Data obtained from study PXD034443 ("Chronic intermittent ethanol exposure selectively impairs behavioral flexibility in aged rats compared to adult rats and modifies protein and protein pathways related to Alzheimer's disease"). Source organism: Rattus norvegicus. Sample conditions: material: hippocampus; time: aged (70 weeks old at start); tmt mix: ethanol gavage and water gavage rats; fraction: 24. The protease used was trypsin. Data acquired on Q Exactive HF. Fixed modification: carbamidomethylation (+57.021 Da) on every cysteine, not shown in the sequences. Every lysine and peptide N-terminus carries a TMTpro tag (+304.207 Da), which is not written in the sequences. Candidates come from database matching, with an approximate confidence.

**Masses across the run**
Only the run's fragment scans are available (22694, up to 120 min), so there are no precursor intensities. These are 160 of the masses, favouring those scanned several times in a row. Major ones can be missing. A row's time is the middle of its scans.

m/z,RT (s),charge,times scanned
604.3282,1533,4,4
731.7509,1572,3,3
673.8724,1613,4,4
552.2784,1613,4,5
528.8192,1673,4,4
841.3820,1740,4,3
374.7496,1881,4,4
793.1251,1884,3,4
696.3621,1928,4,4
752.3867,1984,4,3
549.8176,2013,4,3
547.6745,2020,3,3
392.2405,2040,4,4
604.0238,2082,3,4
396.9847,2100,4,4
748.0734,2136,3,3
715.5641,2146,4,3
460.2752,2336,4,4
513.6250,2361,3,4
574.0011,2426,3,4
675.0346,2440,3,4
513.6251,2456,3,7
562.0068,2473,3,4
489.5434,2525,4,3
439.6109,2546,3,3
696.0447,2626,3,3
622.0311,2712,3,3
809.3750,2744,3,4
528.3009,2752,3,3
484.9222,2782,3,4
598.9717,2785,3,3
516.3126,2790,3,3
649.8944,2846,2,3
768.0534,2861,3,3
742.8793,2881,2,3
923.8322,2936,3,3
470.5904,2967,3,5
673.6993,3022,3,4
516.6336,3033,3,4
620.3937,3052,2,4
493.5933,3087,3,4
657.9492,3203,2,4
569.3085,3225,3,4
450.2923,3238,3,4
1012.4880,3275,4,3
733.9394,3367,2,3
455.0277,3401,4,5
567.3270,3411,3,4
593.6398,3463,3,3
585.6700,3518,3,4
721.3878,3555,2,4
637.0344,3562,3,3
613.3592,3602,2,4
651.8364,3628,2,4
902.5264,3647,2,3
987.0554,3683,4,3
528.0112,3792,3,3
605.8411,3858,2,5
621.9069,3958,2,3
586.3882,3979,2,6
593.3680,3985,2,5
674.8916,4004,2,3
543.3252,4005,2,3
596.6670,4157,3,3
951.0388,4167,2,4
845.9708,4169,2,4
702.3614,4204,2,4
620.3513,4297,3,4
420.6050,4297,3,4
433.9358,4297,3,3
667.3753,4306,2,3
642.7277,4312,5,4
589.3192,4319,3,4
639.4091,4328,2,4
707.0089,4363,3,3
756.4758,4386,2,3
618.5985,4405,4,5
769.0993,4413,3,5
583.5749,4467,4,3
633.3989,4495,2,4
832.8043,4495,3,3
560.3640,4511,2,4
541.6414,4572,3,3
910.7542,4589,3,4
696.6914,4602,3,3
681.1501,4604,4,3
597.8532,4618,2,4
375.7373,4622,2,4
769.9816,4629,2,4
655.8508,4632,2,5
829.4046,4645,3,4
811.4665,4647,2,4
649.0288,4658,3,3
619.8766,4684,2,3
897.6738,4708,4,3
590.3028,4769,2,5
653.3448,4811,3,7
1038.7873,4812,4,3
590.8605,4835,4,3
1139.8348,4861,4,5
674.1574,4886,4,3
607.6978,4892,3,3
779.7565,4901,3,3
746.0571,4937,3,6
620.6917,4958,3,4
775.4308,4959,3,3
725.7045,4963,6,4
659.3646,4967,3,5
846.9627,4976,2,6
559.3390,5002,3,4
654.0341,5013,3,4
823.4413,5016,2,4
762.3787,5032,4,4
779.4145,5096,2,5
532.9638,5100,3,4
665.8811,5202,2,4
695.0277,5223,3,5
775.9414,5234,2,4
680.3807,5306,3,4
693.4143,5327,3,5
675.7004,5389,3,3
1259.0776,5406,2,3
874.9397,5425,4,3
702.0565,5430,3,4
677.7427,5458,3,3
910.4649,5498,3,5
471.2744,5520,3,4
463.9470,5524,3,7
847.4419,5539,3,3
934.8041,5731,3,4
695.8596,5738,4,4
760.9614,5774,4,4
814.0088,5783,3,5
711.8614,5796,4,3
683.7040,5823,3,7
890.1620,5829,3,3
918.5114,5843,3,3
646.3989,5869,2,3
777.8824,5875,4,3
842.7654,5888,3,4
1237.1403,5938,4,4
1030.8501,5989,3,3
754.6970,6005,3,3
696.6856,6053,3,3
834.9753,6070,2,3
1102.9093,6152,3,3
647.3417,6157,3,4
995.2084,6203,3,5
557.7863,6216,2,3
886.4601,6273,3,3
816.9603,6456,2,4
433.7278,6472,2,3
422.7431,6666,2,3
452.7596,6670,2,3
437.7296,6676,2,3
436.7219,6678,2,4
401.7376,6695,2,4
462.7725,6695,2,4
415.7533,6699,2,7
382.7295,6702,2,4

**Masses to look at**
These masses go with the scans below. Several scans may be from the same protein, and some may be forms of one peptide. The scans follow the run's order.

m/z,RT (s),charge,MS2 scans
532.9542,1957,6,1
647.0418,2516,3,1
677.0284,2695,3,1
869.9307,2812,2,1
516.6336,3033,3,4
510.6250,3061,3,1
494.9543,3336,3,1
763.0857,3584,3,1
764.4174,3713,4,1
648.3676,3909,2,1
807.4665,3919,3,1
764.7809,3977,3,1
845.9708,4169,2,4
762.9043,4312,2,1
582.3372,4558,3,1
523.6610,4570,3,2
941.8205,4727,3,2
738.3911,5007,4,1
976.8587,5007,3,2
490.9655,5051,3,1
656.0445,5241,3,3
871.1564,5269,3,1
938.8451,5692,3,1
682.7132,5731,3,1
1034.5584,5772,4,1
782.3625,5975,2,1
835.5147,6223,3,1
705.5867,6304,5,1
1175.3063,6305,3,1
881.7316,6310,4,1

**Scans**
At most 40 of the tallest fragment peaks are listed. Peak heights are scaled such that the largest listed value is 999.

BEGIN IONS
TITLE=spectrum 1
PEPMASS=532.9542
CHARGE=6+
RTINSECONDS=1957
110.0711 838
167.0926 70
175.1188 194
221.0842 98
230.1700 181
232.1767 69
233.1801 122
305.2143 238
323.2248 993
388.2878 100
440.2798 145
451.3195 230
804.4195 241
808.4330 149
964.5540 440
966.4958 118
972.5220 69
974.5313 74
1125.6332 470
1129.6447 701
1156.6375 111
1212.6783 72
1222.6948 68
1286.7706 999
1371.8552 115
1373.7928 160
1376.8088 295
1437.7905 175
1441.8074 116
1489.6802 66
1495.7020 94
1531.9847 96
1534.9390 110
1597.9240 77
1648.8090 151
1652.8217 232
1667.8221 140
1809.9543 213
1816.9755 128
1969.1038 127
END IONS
Interpretation: unknown

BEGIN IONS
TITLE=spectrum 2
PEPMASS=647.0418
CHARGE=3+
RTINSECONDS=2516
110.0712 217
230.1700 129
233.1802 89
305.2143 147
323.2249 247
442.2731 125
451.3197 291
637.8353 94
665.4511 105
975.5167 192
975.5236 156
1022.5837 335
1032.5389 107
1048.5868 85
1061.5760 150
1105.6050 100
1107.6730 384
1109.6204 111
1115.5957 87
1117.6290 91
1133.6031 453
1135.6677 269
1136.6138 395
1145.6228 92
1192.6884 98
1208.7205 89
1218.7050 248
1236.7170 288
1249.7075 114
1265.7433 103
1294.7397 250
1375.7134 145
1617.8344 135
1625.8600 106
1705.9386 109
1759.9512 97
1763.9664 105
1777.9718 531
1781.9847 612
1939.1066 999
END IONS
Interpretation: RPSSQDGLETLK, probability 99%
Source protein: Nuclear protein MDM1 (Mdm1, Q5PQN4)
Ions assigned:
  305.2143 cleaved tag
  451.3197 y(1)
  637.8353 b(9)^2
  665.4511 y(3)
  975.5167 b(6)
  1032.5389 b(7)
  1117.6290 a(8)
  1145.6228 b(8)
  1375.7134 b(10)
  1939.1066 precursor

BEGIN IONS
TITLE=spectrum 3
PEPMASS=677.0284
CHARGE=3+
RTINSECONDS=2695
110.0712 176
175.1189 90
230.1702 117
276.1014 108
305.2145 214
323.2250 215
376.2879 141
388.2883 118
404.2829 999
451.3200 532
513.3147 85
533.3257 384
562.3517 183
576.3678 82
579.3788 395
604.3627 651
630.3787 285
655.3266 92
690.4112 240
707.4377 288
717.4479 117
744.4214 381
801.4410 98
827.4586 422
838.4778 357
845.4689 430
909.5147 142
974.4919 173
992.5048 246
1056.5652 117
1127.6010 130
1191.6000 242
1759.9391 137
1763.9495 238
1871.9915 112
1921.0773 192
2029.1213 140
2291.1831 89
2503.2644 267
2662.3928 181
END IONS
Interpretation: VPENTM[Oxidation]QAMQQK, probability 98%
Source protein: Alpha-actinin-1 (Actn1, Q9Z1P2)
Ions assigned:
  276.1014 int(M[Oxidation]Q)
  305.2145 cleaved tag
  376.2879 a(1)
  404.2829 b(1)
  451.3200 y(1)
  562.3517 y(2)-17
  579.3788 y(2)
  630.3787 b(3)
  690.4112 y(3)-17
  707.4377 y(3)
  744.4214 b(4)
  827.4586 b(5)-18
  838.4778 y(4)
  845.4689 b(5)
  909.5147 y(5)
  974.4919 b(6)-18
  992.5048 b(6)
  1056.5652 b(7)-64
  1127.6010 b(8)-64
  1191.6000 b(8)

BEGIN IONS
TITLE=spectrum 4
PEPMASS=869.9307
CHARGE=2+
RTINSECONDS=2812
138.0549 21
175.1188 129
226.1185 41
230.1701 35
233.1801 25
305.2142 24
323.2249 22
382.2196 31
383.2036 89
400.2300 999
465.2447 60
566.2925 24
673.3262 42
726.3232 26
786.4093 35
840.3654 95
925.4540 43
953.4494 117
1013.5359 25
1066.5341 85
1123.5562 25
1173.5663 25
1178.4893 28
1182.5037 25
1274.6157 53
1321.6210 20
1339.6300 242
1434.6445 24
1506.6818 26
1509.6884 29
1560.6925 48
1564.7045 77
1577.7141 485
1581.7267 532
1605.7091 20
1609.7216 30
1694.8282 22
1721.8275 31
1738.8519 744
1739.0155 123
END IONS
Interpretation: CTCNLLGTDPQR, probability 99%
Source protein: Laminin subunit beta-2 (Lamb2, P15800)
Ions assigned:
  175.1188 y(1)
  226.1185 int(PQ)
  305.2142 cleaved tag
  382.2196 y(3)-18
  383.2036 y(3)-17
  400.2300 y(3)
  465.2447 b(1)
  566.2925 b(2)
  673.3262 y(6)
  726.3232 b(3)
  786.4093 y(7)
  840.3654 b(4)
  925.4540 a(5)
  953.4494 b(5)
  1013.5359 y(9)
  1066.5341 b(6)
  1123.5562 b(7)
  1173.5663 y(10)
  1274.6157 y(11)
  1321.6210 b(9)-18
  1339.6300 b(9)
  1738.8519 precursor

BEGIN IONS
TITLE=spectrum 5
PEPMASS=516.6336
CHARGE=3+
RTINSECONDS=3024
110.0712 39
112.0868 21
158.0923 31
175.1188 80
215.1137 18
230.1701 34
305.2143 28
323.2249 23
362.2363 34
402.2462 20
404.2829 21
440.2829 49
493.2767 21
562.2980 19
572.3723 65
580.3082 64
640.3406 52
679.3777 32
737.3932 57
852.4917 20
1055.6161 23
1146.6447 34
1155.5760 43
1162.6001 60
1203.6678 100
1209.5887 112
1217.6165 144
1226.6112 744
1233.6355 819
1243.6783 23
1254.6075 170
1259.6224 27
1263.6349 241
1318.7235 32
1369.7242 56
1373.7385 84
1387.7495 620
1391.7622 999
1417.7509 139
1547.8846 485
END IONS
Interpretation: GPLPAAPPAAPER, probability 90%
Source protein: Reticulon-4 (Rtn4, Q9JK11)
Ions assigned:
  112.0868 Imm-R-17
  158.0923 y(1)-17
  175.1188 y(1)
  305.2143 cleaved tag
  362.2363 b(1)
  572.3723 b(3)
  640.3406 y(6)
  737.3932 y(7)
  1547.8846 precursor

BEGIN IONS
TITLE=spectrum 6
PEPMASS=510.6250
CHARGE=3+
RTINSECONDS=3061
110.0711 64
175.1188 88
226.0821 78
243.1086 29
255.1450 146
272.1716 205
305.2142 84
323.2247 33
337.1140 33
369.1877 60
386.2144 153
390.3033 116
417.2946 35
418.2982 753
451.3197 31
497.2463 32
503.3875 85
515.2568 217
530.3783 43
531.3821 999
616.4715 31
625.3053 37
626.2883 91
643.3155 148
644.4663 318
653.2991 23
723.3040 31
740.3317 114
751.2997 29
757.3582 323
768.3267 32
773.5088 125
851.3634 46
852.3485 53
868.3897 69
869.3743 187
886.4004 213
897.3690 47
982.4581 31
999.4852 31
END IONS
Interpretation: LIIENQENPR, probability 99%
Source protein: LYR motif containing 4 (Lyrm4, D3ZYM7)
Ions assigned:
  175.1188 y(1)
  243.1086 int(NQ)
  255.1450 y(2)-17
  272.1716 y(2)
  305.2142 cleaved tag
  369.1877 y(3)-17
  386.2144 y(3)
  390.3033 a(1)
  418.2982 b(1)
  497.2463 y(4)-18
  503.3875 a(2)
  515.2568 y(4)
  531.3821 b(2)
  616.4715 a(3)
  625.3053 y(5)-18
  626.2883 y(5)-17
  643.3155 y(5)
  644.4663 b(3)
  740.3317 y(6)-17
  757.3582 y(6)
  773.5088 b(4)
  868.3897 y(7)-18
  869.3743 y(7)-17
  886.4004 y(7)
  982.4581 y(8)-17
  999.4852 y(8)

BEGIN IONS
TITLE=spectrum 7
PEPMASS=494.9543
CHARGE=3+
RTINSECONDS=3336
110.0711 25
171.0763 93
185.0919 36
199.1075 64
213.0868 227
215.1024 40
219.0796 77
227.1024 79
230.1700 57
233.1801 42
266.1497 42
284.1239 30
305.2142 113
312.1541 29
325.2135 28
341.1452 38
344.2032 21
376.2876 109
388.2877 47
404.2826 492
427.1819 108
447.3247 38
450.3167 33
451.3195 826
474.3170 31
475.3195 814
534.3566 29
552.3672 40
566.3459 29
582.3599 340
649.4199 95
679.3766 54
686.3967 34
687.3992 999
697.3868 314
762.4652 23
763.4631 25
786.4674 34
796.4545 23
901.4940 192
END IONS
Interpretation: VAPDVDMK, probability 99%
Source protein: Aminoacylase-1A (Acy1a, Q6AYS7) (or a close relative)
Ions assigned:
  185.0919 int(PD-28)
  213.0868 int(PD)
  215.1024 int(DV)
  284.1239 int(APD)
  305.2142 cleaved tag
  312.1541 int(PDV)
  376.2876 a(1)
  404.2826 b(1)
  427.1819 int(PDVD)
  447.3247 a(2)
  451.3195 y(1)
  475.3195 b(2)
  582.3599 y(2)
  679.3766 y(3)-18
  687.3992 b(4)
  697.3868 y(3)
  786.4674 b(5)
  796.4545 y(4)
  901.4940 b(6)

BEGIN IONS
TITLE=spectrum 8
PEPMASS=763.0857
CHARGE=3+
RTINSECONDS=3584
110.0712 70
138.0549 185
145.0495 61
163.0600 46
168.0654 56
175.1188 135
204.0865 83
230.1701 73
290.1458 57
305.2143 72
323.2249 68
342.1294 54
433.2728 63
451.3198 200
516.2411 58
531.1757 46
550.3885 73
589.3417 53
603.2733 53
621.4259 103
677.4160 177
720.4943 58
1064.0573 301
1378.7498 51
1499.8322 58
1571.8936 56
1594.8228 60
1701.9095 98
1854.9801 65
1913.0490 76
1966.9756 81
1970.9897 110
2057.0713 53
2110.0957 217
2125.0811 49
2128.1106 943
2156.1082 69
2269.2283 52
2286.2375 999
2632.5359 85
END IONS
Interpretation: QFLSETEKLSPEDR, probability 90%
Source protein: Ubiquitin carboxyl-terminal hydrolase isozyme L1 (Uchl1, Q00981)
Ions assigned:
  175.1188 y(1)
  290.1458 y(2)
  305.2143 cleaved tag
  433.2728 b(1)
  516.2411 y(4)
  603.2733 y(5)
  1378.7498 y(9)
  1571.8936 b(8)
  1594.8228 y(11)
  1854.9801 y(13)

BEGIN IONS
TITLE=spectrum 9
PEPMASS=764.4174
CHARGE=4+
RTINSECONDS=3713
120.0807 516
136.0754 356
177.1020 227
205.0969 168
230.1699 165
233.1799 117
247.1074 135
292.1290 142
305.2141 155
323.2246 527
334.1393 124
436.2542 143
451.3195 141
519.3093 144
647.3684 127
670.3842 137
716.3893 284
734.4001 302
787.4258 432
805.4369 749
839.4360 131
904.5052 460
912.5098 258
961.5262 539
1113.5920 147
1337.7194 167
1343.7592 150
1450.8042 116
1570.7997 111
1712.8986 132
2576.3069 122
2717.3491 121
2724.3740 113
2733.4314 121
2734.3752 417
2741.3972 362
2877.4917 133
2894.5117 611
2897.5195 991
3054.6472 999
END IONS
Interpretation: unassigned

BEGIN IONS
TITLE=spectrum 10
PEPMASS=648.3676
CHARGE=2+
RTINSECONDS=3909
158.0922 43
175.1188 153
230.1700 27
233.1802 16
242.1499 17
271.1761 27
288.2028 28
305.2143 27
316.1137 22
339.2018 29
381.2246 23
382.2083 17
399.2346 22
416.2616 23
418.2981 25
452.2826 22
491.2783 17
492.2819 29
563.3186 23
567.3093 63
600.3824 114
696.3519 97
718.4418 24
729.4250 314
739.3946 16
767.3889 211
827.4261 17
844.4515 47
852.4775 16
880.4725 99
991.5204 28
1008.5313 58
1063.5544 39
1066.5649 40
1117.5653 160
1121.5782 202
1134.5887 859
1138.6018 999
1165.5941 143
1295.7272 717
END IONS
Interpretation: FDEAIQLR, probability 99%
Source protein: ATP-dependent 6-phosphofructokinase, liver type (Pfkl, P30835)
Ions assigned:
  158.0922 y(1)-17
  175.1188 y(1)
  271.1761 y(2)-17
  288.2028 y(2)
  305.2143 cleaved tag
  316.1137 int(DEA)
  399.2346 y(3)-17
  416.2616 y(3)
  452.2826 b(1)
  567.3093 b(2)
  600.3824 y(5)
  696.3519 b(3)
  729.4250 y(6)
  739.3946 a(4)
  767.3889 b(4)
  827.4261 y(7)-17
  844.4515 y(7)
  852.4775 a(5)
  880.4725 b(5)
  1008.5313 b(6)
  1295.7272 precursor

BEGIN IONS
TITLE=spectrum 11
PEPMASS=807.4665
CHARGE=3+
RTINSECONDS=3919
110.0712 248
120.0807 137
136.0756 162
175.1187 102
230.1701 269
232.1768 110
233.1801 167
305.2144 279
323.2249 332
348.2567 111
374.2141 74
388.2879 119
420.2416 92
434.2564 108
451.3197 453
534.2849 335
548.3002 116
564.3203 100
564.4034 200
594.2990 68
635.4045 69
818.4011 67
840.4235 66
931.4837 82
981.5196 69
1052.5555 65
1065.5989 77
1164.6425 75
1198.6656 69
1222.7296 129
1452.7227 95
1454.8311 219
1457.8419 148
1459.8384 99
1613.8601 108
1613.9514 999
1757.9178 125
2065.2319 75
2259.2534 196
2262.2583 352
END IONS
Interpretation: QDKLEFEDGSVLK, probability 98%
Source protein: Ubiquitin carboxyl-terminal hydrolase isozyme L1 (Uchl1, Q00981)
Ions assigned:
  120.0807 Imm-F
  305.2144 cleaved tag
  451.3197 y(1)
  548.3002 b(2)
  564.4034 y(2)
  1198.6656 y(8)
  1222.7296 b(5)
  1613.8601 b(8)
  1757.9178 b(10)

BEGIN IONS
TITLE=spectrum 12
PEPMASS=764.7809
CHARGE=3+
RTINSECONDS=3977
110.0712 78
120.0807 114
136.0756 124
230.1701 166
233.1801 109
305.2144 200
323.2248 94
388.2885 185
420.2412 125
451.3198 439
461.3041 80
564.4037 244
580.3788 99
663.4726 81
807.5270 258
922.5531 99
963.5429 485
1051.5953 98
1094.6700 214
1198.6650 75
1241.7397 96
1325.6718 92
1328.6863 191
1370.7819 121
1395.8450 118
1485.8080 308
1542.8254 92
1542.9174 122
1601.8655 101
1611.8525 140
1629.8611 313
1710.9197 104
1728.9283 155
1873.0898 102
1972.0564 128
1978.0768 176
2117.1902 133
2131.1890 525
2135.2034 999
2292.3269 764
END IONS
Relative to scan 11, the neutral mass is about 128.06 Da lighter. Shared peaks include that scan's y(1), y(2) and y(8). Moved by the same mass: scan 11's b(2) to 420.2412 (b(1) here), b(5) to 1094.6700 (b(4) here), b(8) to 1485.8080 (b(7) here), b(10) to 1629.8611 (b(9) here).
Interpretation: DKLEFEDGSVLK, probability 99%
Source protein: Ubiquitin carboxyl-terminal hydrolase isozyme L1 (Uchl1, Q00981)
Ions assigned:
  120.0807 Imm-F
  305.2144 cleaved tag
  420.2412 b(1)
  451.3198 y(1)
  564.4037 y(2)
  663.4726 y(3)
  807.5270 y(5)
  922.5531 y(6)
  1051.5953 y(7)
  1094.6700 b(4)
  1198.6650 y(8)
  1241.7397 b(5)
  1370.7819 b(6)
  1485.8080 b(7)
  1542.8254 b(8)
  1601.8655 a(9)
  1611.8525 b(9)-18
  1629.8611 b(9)
  1710.9197 b(10)-18
  1728.9283 b(10)
  1873.0898 y(11)
  2292.3269 precursor

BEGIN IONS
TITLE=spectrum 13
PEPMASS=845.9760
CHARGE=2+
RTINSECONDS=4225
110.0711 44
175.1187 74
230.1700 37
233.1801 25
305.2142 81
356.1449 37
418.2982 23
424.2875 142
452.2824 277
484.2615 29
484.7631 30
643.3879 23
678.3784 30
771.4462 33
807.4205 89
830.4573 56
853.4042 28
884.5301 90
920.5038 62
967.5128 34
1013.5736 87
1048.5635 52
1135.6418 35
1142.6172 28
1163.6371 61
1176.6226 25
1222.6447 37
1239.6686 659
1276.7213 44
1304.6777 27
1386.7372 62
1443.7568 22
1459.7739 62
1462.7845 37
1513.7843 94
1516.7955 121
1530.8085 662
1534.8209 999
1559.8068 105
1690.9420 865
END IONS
Interpretation: FPEEIQQQIVR, probability 99%
Source protein: Adaptor related protein complex 3 subunit sigma 2 (Ap3s2, A0A0G2K302)
Ions assigned:
  175.1187 y(1)
  305.2142 cleaved tag
  356.1449 int(PEE)
  424.2875 a(1)
  452.2824 b(1)
  643.3879 y(5)
  678.3784 b(3)
  771.4462 y(6)
  807.4205 b(4)
  884.5301 y(7)
  920.5038 b(5)
  1013.5736 y(8)
  1048.5635 b(6)
  1142.6172 y(9)
  1176.6226 b(7)
  1222.6447 y(10)-17
  1239.6686 y(10)
  1304.6777 b(8)
  1690.9420 precursor

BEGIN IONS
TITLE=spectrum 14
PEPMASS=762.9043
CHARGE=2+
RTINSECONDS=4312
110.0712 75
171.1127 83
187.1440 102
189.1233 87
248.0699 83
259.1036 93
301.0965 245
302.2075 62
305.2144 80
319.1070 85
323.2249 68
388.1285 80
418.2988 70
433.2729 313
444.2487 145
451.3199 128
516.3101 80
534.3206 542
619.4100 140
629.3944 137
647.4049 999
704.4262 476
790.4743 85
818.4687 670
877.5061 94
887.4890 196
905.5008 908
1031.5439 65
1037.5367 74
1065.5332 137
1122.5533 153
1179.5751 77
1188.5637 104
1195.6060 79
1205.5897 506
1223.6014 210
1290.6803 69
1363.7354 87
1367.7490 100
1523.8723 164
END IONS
Interpretation: QTIGNSCGTIGL, probability 99%
Source protein: Ubiquitin carboxyl-terminal hydrolase isozyme L1 (Uchl1, Q00981)
Ions assigned:
  171.1127 y(2)-18
  189.1233 y(2)
  248.0699 int(SC)
  259.1036 int(GNS)
  301.0965 int(CGT-18)
  302.2075 y(3)
  305.2144 cleaved tag
  319.1070 int(CGT)
  433.2729 b(1)
  516.3101 b(2)-18
  534.3206 b(2)
  619.4100 a(3)
  629.3944 b(3)-18
  647.4049 b(3)
  704.4262 b(4)
  790.4743 a(5)
  818.4687 b(5)
  877.5061 a(6)
  887.4890 b(6)-18
  905.5008 b(6)
  1037.5367 a(7)
  1065.5332 b(7)
  1122.5533 b(8)
  1195.6060 a(9)
  1205.5897 b(9)-18
  1223.6014 b(9)

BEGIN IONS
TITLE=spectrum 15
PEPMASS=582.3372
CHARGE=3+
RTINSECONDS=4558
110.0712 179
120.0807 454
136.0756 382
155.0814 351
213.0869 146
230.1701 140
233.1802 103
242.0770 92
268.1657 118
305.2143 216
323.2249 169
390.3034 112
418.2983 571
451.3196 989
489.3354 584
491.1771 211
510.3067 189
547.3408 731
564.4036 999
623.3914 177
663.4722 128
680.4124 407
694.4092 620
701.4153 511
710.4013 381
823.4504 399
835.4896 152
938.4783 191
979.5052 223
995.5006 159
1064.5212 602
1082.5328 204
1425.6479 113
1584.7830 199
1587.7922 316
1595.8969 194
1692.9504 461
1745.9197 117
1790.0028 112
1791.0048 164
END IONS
Against scan 12, the neutral mass is about 547.33 Da lighter. Recurring here: that scan's y(1), y(2) and y(3). Shifted by that mass: scan 12's b(4) to 547.3408 (b(2) here), b(5) to 694.4092 (b(3) here), b(6) to 823.4504 (b(4) here), b(7) to 938.4783 (b(5) here), b(8) to 995.5006 (b(6) here).
Interpretation: LEFEDGSVLK, probability 99%
Source protein: Ubiquitin carboxyl-terminal hydrolase isozyme L1 (Uchl1, Q00981)
Ions assigned:
  120.0807 Imm-F
  305.2143 cleaved tag
  390.3034 a(1)
  418.2983 b(1)
  451.3196 y(1)
  547.3408 b(2)
  564.4036 y(2)
  663.4722 y(3)
  694.4092 b(3)
  823.4504 b(4)
  938.4783 b(5)
  995.5006 b(6)
  1064.5212 b(7)-18
  1082.5328 b(7)

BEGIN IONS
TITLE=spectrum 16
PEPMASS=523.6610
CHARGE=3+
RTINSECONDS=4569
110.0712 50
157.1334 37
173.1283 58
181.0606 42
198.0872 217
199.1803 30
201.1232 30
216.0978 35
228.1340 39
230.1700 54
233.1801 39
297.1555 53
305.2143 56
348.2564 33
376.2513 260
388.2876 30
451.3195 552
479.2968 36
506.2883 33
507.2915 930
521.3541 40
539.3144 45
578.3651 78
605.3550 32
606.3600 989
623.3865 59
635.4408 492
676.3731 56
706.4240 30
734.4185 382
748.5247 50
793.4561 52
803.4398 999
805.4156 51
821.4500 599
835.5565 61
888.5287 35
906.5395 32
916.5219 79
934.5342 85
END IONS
Interpretation: AMVQSLLAK, probability 99%
Source protein: ADP-ribosylhydrolase ARH3 (Adprs, F7FP45)
Ions assigned:
  173.1283 int(SL-28)
  198.0872 int(QS-18)
  201.1232 int(SL)
  216.0978 int(QS)
  228.1340 int(VQ)
  305.2143 cleaved tag
  348.2564 a(1)
  376.2513 b(1)
  451.3195 y(1)
  479.2968 a(2)
  507.2915 b(2)
  578.3651 a(3)
  606.3600 b(3)
  635.4408 y(3)
  706.4240 a(4)
  734.4185 b(4)
  748.5247 y(4)
  793.4561 a(5)
  803.4398 b(5)-18
  821.4500 b(5)
  835.5565 y(5)
  906.5395 a(6)
  916.5219 b(6)-18
  934.5342 b(6)

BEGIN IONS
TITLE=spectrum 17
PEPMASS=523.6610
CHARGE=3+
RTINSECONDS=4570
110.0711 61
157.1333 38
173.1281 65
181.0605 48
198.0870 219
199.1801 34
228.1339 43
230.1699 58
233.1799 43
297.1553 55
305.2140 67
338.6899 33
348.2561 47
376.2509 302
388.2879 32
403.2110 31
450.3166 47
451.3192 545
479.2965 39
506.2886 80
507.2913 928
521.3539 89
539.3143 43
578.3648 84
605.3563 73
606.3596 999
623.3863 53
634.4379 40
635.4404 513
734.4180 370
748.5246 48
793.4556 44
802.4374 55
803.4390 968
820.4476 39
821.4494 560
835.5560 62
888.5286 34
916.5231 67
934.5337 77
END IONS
Same precursor as scan 16 and at about the same time. The peaks in common include that scan's b(3), b(4), b(5), b(6), y(1), y(3), y(4) and y(5).
Interpretation: AMVQSLLAK, probability 99%
Source protein: ADP-ribosylhydrolase ARH3 (Adprs, F7FP45)
Ions assigned:
  228.1339 int(VQ)
  305.2140 cleaved tag
  348.2561 a(1)
  376.2509 b(1)
  451.3192 y(1)
  479.2965 a(2)
  507.2913 b(2)
  578.3648 a(3)
  606.3596 b(3)
  635.4404 y(3)
  734.4180 b(4)
  748.5246 y(4)
  793.4556 a(5)
  803.4390 b(5)-18
  821.4494 b(5)
  835.5560 y(5)
  916.5231 b(6)-18
  934.5337 b(6)

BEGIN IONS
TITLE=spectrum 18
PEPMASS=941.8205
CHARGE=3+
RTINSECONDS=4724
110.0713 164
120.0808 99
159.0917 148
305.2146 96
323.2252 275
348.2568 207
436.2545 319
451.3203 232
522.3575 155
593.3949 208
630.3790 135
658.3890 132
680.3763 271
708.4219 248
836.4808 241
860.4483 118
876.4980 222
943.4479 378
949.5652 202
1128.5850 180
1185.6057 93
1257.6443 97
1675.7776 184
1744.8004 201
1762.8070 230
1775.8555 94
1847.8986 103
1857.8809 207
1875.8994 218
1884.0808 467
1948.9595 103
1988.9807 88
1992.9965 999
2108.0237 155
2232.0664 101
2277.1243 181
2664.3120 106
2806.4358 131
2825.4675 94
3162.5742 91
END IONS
Interpretation: MPFPVN[Deamidated]HGASSEDSLLQDAAK, probability 95%
Source protein: Ubiquitin carboxyl-terminal hydrolase isozyme L1 (Uchl1, Q00981)
Ions assigned:
  110.0713 Imm-H
  120.0808 Imm-F
  305.2146 cleaved tag
  436.2545 b(1)
  451.3203 y(1)
  522.3575 y(2)
  593.3949 y(3)
  680.3763 b(3)
  708.4219 y(4)
  836.4808 y(5)
  876.4980 b(5)
  949.5652 y(6)
  1128.5850 b(7)
  1185.6057 b(8)
  1857.8809 b(15)-17

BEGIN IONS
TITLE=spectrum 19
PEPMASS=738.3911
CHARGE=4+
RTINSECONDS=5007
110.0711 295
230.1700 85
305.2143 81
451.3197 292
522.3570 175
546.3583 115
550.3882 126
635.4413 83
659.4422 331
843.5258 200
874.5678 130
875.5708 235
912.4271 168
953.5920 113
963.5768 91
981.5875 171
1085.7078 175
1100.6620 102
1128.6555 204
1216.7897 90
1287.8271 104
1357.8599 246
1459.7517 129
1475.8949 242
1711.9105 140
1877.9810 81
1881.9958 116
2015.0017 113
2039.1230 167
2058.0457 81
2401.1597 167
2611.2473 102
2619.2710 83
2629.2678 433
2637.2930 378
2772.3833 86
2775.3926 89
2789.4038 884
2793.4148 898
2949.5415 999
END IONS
Interpretation: EEYADFKPFEQAWEVK with a sodium ion in place of a proton (+21.982 Da) (unlocalised), probability 40%
Source protein: Reticulon-4 (Rtn4, Q9JK11), if the peptide is right
Ions assigned:
  305.2143 cleaved tag
  451.3197 y(1)
  550.3882 y(2)
  912.4271 b(5)
  1459.7517 y(9)
  2015.0017 b(11)
  2039.1230 y(11)
  2401.1597 b(14)

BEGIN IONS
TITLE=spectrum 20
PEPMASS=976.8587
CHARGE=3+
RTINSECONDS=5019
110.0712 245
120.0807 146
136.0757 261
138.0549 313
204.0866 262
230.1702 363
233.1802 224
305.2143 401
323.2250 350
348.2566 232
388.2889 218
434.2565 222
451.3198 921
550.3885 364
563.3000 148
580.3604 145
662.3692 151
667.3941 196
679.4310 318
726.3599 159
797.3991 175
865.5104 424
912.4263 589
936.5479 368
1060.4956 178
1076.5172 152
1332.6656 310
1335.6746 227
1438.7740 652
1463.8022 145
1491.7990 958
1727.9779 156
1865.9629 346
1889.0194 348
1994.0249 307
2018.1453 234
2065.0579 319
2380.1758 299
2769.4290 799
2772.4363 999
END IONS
Interpretation: EEYADFKPFEQAWEVK, probability 99%
Source protein: Reticulon-4 (Rtn4, Q9JK11)
Ions assigned:
  120.0807 Imm-F
  136.0757 Imm-Y
  305.2143 cleaved tag
  434.2565 b(1)
  451.3198 y(1)
  550.3885 y(2)
  563.3000 b(2)
  679.4310 y(3)
  726.3599 b(3)
  797.3991 b(4)
  865.5104 y(4)
  912.4263 b(5)
  936.5479 y(5)
  1463.8022 a(7)
  1491.7990 b(7)

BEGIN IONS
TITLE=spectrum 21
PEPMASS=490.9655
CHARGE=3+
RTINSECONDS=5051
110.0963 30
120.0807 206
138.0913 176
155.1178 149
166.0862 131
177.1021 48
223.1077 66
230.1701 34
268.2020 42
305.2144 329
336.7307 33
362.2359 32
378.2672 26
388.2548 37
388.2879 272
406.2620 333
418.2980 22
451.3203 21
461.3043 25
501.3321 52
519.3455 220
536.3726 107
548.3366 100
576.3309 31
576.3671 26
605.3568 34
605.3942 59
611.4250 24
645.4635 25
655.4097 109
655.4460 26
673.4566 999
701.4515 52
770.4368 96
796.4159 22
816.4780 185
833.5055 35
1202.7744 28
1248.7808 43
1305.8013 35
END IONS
Interpretation: TLS[Dehydrated]IDKGF, probability 85%
Source protein: ATP-dependent 6-phosphofructokinase, liver type (Pfkl, P30835)
Ions assigned:
  120.0807 Imm-F
  166.0862 y(1)
  223.1077 y(2)
  305.2144 cleaved tag
  378.2672 a(1)
  406.2620 b(1)
  501.3321 b(2)-18
  519.3455 b(2)
  605.3568 int(DKG)
  655.4097 y(3)
  673.4566 a(4)
  701.4515 b(4)
  770.4368 y(4)
  816.4780 b(5)
  1248.7808 b(6)
  1305.8013 b(7)

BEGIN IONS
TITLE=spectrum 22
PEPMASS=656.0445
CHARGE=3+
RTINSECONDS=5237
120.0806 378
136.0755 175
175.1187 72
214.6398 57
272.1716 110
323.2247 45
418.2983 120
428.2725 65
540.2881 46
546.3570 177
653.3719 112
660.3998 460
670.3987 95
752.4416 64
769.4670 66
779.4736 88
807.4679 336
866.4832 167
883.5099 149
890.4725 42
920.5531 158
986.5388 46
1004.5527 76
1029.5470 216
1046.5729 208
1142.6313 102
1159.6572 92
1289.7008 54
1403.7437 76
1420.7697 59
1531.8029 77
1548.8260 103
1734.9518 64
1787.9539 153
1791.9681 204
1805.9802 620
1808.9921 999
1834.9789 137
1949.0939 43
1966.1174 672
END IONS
Interpretation: LQNFLYNVLERPR, probability 99%
Source protein: Potassium voltage-gated channel subfamily Q member 2 (Kcnq2, A0A8I5ZWG8)
Ions assigned:
  120.0806 Imm-F
  136.0755 Imm-Y
  175.1187 y(1)
  214.6398 y(3)^2
  272.1716 y(2)
  418.2983 b(1)
  428.2725 y(3)
  540.2881 y(4)-17
  546.3570 b(2)
  653.3719 y(5)-17
  660.3998 b(3)
  670.3987 y(5)
  752.4416 y(6)-17
  769.4670 y(6)
  779.4736 a(4)
  807.4679 b(4)
  866.4832 y(7)-17
  883.5099 y(7)
  920.5531 b(5)
  1029.5470 y(8)-17
  1046.5729 y(8)
  1142.6313 y(9)-17
  1159.6572 y(9)
  1289.7008 y(10)-17
  1403.7437 y(11)-17
  1420.7697 y(11)
  1531.8029 y(12)-17
  1548.8260 y(12)
  1966.1174 precursor

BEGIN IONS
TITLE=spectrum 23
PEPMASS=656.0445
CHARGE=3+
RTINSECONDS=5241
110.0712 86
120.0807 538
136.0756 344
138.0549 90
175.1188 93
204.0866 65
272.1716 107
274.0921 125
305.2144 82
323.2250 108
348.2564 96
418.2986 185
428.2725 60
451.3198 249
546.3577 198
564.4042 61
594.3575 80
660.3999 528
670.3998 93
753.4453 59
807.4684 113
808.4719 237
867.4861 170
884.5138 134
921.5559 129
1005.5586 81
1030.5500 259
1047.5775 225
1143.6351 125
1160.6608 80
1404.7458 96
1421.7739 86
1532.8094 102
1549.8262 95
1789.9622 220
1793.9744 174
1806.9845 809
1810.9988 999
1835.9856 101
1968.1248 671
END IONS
The same precursor as scan 22 and at about the same time. Recurring here: scan 22's b(1), b(2), b(3), b(4), y(1), y(2), y(3) and y(5).
Interpretation: LQNFLYNVLERPR, probability 99%
Source protein: Potassium voltage-gated channel subfamily Q member 2 (Kcnq2, A0A8I5ZWG8)
Ions assigned:
  120.0807 Imm-F
  136.0756 Imm-Y
  175.1188 y(1)
  272.1716 y(2)
  305.2144 cleaved tag
  418.2986 b(1)
  428.2725 y(3)
  546.3577 b(2)
  660.3999 b(3)
  670.3998 y(5)
  807.4684 b(4)

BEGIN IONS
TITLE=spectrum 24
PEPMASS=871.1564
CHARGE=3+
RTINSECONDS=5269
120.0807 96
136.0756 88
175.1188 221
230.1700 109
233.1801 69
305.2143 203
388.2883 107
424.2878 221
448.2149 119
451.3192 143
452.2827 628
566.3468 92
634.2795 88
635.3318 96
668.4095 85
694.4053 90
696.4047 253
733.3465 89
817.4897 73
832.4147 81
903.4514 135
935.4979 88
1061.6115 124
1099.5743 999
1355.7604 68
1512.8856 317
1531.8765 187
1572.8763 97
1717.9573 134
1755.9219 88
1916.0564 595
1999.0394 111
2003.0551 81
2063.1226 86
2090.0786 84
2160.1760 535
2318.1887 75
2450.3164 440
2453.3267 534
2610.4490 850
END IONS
Interpretation: FPFPTWKPVAVVGEGTDR, probability 99%
Source protein: Adenine nucleotide translocase lysine methyltransferase (Antkmt, A6HD52)
Ions assigned:
  120.0807 Imm-F
  175.1188 y(1)
  305.2143 cleaved tag
  424.2878 a(1)
  448.2149 y(4)
  452.2827 b(1)
  634.2795 y(6)
  668.4095 a(3)
  696.4047 b(3)
  733.3465 y(7)
  817.4897 int(PTWK)
  832.4147 y(8)
  903.4514 y(9)
  1061.6115 int(PFPTWK)
  1099.5743 y(11)
  1512.8856 b(7)
  1531.8765 y(12)
  1717.9573 y(13)
  1916.0564 y(15)
  2063.1226 y(16)
  2160.1760 y(17)

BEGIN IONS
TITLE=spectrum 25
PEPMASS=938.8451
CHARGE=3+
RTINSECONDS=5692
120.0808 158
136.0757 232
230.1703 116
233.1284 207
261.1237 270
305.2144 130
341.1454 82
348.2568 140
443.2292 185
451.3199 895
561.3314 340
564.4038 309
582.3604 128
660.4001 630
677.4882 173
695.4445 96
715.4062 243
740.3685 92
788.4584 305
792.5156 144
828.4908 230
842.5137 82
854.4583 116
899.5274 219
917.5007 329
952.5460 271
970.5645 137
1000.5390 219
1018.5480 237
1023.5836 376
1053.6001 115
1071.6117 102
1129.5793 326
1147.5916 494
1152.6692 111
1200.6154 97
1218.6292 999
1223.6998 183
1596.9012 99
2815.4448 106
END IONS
Interpretation: NAAVQETEAPYISIACDLIK, probability 99%
Source protein: Reticulon-4 (Rtn4, Q9JK11)
Ions assigned:
  136.0757 Imm-Y
  233.1284 int(PY-28)
  261.1237 int(PY)
  305.2144 cleaved tag
  451.3199 y(1)
  561.3314 b(3)
  564.4038 y(2)
  660.4001 b(4)
  677.4882 y(3)
  788.4584 b(5)
  792.5156 y(4)
  917.5007 b(6)
  952.5460 y(5)
  1000.5390 b(7)-18
  1018.5480 b(7)
  1023.5836 y(6)
  1129.5793 b(8)-18
  1147.5916 b(8)
  1200.6154 b(9)-18
  1218.6292 b(9)
  1223.6998 y(8)
  1596.9012 y(11)

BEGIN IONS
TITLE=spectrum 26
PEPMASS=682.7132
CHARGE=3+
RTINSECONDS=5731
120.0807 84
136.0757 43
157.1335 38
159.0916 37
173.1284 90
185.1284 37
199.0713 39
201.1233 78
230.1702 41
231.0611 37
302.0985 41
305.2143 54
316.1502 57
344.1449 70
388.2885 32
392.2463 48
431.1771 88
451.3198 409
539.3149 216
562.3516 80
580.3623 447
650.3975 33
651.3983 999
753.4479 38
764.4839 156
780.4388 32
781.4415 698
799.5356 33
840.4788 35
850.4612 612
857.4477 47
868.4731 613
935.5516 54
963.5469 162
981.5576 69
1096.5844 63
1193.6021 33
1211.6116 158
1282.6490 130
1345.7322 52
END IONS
Interpretation: SFLESIDDALAEK, probability 99%
Source protein: TGF-beta activated kinase 1/MAP3K7 binding protein 1 (Tab1, A0A0U1RRU5)
Ions assigned:
  120.0807 Imm-F
  157.1335 int(AL-28)
  173.1284 int(SI-28)
  185.1284 int(AL)
  201.1233 int(SI)
  231.0611 int(DD)
  302.0985 int(DDA)
  305.2143 cleaved tag
  316.1502 int(SID)
  344.1449 int(IDD)
  392.2463 b(1)
  431.1771 int(SIDD)
  451.3198 y(1)
  539.3149 b(2)
  562.3516 y(2)-18
  580.3623 y(2)
  651.3983 y(3)
  753.4479 a(4)
  764.4839 y(4)
  781.4415 b(4)
  840.4788 a(5)
  850.4612 b(5)-18
  868.4731 b(5)
  963.5469 b(6)-18
  981.5576 b(6)
  1096.5844 b(7)
  1193.6021 b(8)-18
  1211.6116 b(8)
  1282.6490 b(9)

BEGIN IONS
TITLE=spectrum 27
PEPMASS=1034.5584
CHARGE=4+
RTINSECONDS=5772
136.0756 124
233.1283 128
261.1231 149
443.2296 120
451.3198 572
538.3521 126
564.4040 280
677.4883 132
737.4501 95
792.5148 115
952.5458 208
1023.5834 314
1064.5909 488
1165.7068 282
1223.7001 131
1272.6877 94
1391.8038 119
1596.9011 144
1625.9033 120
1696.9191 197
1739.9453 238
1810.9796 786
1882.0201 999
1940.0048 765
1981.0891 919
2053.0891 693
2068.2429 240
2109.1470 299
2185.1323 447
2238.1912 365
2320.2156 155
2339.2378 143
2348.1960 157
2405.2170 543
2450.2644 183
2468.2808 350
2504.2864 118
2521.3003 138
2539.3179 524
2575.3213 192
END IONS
Compared with scan 25, the neutral mass is about 1320.69 Da heavier. Shared peaks include scan 25's y(1), y(2), y(3), y(4), y(5), y(6), y(8) and y(11). Shifted by that mass: scan 25's b(3) to 1882.0201 (b(12) here), b(4) to 1981.0891 (b(13) here), b(5) to 2109.1470 (b(14) here), b(6) to 2238.1912 (b(15) here), b(7) to 2339.2378 (b(16) here).
Interpretation: EGIKEPESFNAAVQETEAPYISIACDLIK, probability 99%
Source protein: Reticulon-4 (Rtn4, Q9JK11)
Ions assigned:
  136.0756 Imm-Y
  233.1283 int(PY-28)
  261.1231 int(PY)
  451.3198 y(1)
  564.4040 y(2)
  677.4883 y(3)
  792.5148 y(4)
  952.5458 y(5)
  1023.5834 y(6)
  1165.7068 b(5)
  1223.7001 y(8)
  1391.8038 b(7)
  1596.9011 y(11)
  1625.9033 b(9)
  1739.9453 b(10)
  1810.9796 b(11)
  1882.0201 b(12)
  1981.0891 b(13)
  2109.1470 b(14)
  2238.1912 b(15)
  2339.2378 b(16)
  2450.2644 b(17)-18
  2468.2808 b(17)
  2521.3003 b(18)-18
  2539.3179 b(18)

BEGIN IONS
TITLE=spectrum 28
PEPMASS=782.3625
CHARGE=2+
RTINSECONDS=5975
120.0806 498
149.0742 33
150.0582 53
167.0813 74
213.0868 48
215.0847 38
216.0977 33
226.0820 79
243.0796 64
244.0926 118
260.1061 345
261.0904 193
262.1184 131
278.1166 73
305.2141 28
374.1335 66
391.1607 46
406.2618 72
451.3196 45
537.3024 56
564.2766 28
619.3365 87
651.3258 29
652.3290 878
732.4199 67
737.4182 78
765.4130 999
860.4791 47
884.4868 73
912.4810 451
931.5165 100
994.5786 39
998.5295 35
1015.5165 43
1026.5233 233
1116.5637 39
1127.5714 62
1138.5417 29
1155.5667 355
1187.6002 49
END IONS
Interpretation: TMDIFNEMQM, probability 99%
Source protein: Reticulon-4 (Rtn4, Q9JK11)
Ions assigned:
  120.0806 Imm-F
  150.0582 y(1)
  216.0977 int(NE-28)
  226.0820 int(NE-18)
  244.0926 int(NE)
  260.1061 y(2)-18
  261.0904 y(2)-17
  262.1184 int(FN)
  278.1166 y(2)
  305.2141 cleaved tag
  391.1607 int(FNE)
  406.2618 b(1)
  537.3024 b(2)
  652.3290 b(3)
  737.4182 a(4)
  765.4130 b(4)
  884.4868 a(5)
  912.4810 b(5)
  998.5295 a(6)
  1026.5233 b(6)
  1127.5714 a(7)
  1138.5417 b(7)-17
  1155.5667 b(7)

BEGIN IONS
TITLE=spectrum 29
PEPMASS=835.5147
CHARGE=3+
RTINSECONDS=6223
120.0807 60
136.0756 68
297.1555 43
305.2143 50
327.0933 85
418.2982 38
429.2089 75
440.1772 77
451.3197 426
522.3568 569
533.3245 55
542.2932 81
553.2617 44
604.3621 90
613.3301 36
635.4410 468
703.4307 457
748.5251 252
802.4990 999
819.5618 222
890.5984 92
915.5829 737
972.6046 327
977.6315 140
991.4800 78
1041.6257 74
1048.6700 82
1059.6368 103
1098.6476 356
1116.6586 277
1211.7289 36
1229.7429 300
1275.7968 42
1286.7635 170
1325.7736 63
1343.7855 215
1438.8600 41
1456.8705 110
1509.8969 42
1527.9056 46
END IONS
Interpretation: LDAVVIGSGIGGLASAAILAK, probability 99%
Source protein: All-trans-retinol 13,14-reductase (Retsat, A0ABK0LTG2)
Ions assigned:
  305.2143 cleaved tag
  418.2982 b(1)
  451.3197 y(1)
  522.3568 y(2)
  533.3245 b(2)
  604.3621 b(3)
  635.4410 y(3)
  703.4307 b(4)
  748.5251 y(4)
  802.4990 b(5)
  819.5618 y(5)
  890.5984 y(6)
  915.5829 b(6)
  972.6046 b(7)
  977.6315 y(7)
  1041.6257 b(8)-18
  1048.6700 y(8)
  1059.6368 b(8)
  1098.6476 b(9)-18
  1116.6586 b(9)
  1211.7289 b(10)-18
  1229.7429 b(10)
  1275.7968 y(11)
  1286.7635 b(11)
  1325.7736 b(12)-18
  1343.7855 b(12)
  1438.8600 b(13)-18
  1456.8705 b(13)
  1509.8969 b(14)-18
  1527.9056 b(14)

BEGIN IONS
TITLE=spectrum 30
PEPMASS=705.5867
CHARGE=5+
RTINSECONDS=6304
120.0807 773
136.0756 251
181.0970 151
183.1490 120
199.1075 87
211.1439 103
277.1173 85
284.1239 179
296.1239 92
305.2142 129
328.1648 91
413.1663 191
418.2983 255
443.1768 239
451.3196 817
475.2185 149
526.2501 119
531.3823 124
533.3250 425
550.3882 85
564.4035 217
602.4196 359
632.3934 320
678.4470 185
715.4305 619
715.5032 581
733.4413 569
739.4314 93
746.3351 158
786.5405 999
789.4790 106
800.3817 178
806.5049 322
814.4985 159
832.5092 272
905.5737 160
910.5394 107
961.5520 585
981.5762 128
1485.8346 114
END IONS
Interpretation: LDVTVEPSEEPLFPADELYGIVGANLK, probability 90%
Source protein: Methylcrotonoyl-CoA carboxylase beta chain, mitochondrial (Mccc2, Q5XIT9)
Ions assigned:
  120.0807 Imm-F
  136.0756 Imm-Y
  183.1490 int(PL-28)
  211.1439 int(PL)
  284.1239 int(PAD)
  305.2142 cleaved tag
  413.1663 int(PADE)
  418.2983 b(1)
  443.1768 int(EPSE)
  451.3196 y(1)
  526.2501 int(PADEL)
  533.3250 b(2)
  564.4035 y(2)
  632.3934 b(3)
  678.4470 y(3)
  715.4305 b(4)-18
  733.4413 b(4)
  789.4790 y(5)-17
  806.5049 y(5)
  814.4985 b(5)-18
  832.5092 b(5)
  905.5737 y(6)
  961.5520 b(6)

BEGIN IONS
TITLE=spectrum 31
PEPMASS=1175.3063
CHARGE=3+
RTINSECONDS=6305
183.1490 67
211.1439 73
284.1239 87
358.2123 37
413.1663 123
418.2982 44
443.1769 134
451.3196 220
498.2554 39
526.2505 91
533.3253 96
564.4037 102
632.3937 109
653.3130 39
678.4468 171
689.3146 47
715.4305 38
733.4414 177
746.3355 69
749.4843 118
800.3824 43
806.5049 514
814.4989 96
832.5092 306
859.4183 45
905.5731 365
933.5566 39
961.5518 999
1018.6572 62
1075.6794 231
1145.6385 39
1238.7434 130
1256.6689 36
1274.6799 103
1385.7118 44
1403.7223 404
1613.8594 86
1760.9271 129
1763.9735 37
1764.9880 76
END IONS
The same neutral mass as scan 30, in a different charge state and at about the same time. Recurring here: that scan's b(4), b(5), b(6), y(1), y(2), y(3), y(5) and y(6).
Interpretation: LDVTVEPSEEPLFPADELYGIVGANLK, probability 99%
Source protein: Methylcrotonoyl-CoA carboxylase beta chain, mitochondrial (Mccc2, Q5XIT9)
Ions assigned:
  183.1490 int(PL-28)
  211.1439 int(PL)
  284.1239 int(PAD)
  358.2123 int(PLF)
  413.1663 int(PADE)
  418.2982 b(1)
  443.1769 int(EPSE)
  451.3196 y(1)
  526.2505 int(PADEL)
  533.3253 b(2)
  564.4037 y(2)
  632.3937 b(3)
  653.3130 int(PSEEPL)
  678.4468 y(3)
  689.3146 int(PADELY)
  715.4305 b(4)-18
  733.4414 b(4)
  749.4843 y(4)
  806.5049 y(5)
  814.4989 b(5)-18
  832.5092 b(5)
  905.5731 y(6)
  933.5566 a(6)
  961.5518 b(6)
  1018.6572 y(7)
  1075.6794 y(8)
  1145.6385 b(8)
  1238.7434 y(9)
  1256.6689 b(9)-18
  1274.6799 b(9)
  1385.7118 b(10)-18
  1403.7223 b(10)
  1613.8594 b(12)
  1760.9271 b(13)
  1763.9735 y(14)
  1764.9880 y(14) 13C

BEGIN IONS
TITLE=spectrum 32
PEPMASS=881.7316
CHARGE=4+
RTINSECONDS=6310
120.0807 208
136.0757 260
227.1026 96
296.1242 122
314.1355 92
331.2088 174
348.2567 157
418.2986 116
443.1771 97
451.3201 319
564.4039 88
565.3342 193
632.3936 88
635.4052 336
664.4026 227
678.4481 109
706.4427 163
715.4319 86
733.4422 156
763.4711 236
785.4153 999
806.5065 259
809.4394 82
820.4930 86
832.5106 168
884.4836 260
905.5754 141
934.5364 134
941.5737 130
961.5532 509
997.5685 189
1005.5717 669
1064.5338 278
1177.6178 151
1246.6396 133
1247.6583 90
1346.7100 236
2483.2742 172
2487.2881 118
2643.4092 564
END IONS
The same neutral mass as scan 30, in a different charge state and at about the same time. Shared peaks include that scan's b(4), b(5), b(6), y(1), y(2), y(3), y(5) and y(6).
Interpretation: LDVTVEPSEEPLFPADELYGIVGANLK, probability 90%
Source protein: Methylcrotonoyl-CoA carboxylase beta chain, mitochondrial (Mccc2, Q5XIT9)
Ions assigned:
  120.0807 Imm-F
  136.0757 Imm-Y
  296.1242 int(EPS-18)
  314.1355 int(EPS)
  418.2986 b(1)
  443.1771 int(EPSE)
  451.3201 y(1)
  564.4039 y(2)
  632.3936 b(3)
  678.4481 y(3)
  715.4319 b(4)-18
  733.4422 b(4)
  806.5065 y(5)
  832.5106 b(5)
  905.5754 y(6)
  961.5532 b(6)
  1346.7100 y(22)^2
Likely interfering peptide: DSWNSGIISVMAALSVAPSK [z=3] - y(3) 635.4052, y(4) 706.4427, b(7) 1064.5338, b(8) 1177.6178

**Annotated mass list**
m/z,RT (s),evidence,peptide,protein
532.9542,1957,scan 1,not assigned,-
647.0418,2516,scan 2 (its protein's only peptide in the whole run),RPSSQDGLETLK,Mdm1 (rests on one peptide)
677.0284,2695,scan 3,VPENTM[Oxidation]QAMQQK,Actn1
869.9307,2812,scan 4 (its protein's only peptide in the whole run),CTCNLLGTDPQR,Lamb2 (rests on one peptide)
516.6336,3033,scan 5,GPLPAAPPAAPER,Rtn4
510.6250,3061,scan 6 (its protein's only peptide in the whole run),LIIENQENPR,Lyrm4 (rests on one peptide)
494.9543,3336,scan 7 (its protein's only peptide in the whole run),VAPDVDMK,Acy1a (or a close relative) (rests on one peptide)
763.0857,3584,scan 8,QFLSETEKLSPEDR,Uchl1
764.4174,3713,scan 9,not assigned,-
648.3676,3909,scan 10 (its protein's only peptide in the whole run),FDEAIQLR,Pfkl (rests on one peptide)
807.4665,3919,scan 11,QDKLEFEDGSVLK,Uchl1
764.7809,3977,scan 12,DKLEFEDGSVLK,Uchl1
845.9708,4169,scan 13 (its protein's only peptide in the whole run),FPEEIQQQIVR,Ap3s2 (rests on one peptide)
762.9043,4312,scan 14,QTIGNSCGTIGL,Uchl1
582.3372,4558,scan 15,LEFEDGSVLK,Uchl1
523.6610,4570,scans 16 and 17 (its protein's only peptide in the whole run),AMVQSLLAK,Adprs (rests on one peptide)
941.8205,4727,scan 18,MPFPVN[Deamidated]HGASSEDSLLQDAAK,Uchl1
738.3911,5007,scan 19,"EEYADFKPFEQAWEVK and a sodium ion in place of a proton (+21.982 Da), position not fixed by the fragments (only a guess)","Rtn4, if the peptide is right"
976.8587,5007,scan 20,EEYADFKPFEQAWEVK,Rtn4
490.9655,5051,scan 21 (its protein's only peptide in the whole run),TLS[Dehydrated]IDKGF,Pfkl (rests on one peptide)
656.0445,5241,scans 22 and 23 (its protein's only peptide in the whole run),LQNFLYNVLERPR,Kcnq2 (rests on one peptide)
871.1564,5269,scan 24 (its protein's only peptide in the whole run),FPFPTWKPVAVVGEGTDR,Antkmt (rests on one peptide)
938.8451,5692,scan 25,NAAVQETEAPYISIACDLIK,Rtn4
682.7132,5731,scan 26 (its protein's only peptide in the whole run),SFLESIDDALAEK,Tab1 (rests on one peptide)
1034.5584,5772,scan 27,EGIKEPESFNAAVQETEAPYISIACDLIK,Rtn4
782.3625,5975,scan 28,TMDIFNEMQM,Rtn4
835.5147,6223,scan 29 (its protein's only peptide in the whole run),LDAVVIGSGIGGLASAAILAK,Retsat (rests on one peptide)
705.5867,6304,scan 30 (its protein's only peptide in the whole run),LDVTVEPSEEPLFPADELYGIVGANLK,Mccc2 (rests on one peptide)
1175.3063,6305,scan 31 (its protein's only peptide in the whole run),LDVTVEPSEEPLFPADELYGIVGANLK,Mccc2 (rests on one peptide)
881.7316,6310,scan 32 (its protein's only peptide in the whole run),LDVTVEPSEEPLFPADELYGIVGANLK,Mccc2 (rests on one peptide)

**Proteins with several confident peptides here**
- Scans 5, 20, 25, 27 and 28: 5 peptides of Reticulon-4 (Rtn4, Q9JK11). These scans cover residues 92-104, 347-356, 364-379 and 652-680 of its 1163 residues. Scan 19 may belong here too.
- Scans 8, 11, 12, 14, 15 and 18: 6 peptides of Ubiquitin carboxyl-terminal hydrolase isozyme L1 (Uchl1, Q00981). These scans cover residues 84-95, 103-129 and 179-199 of its 223 residues.
- Scans 10 and 21: 2 peptides of ATP-dependent 6-phosphofructokinase, liver type (Pfkl, P30835). These scans cover residues 367-374 and 773-780 of its 780 residues.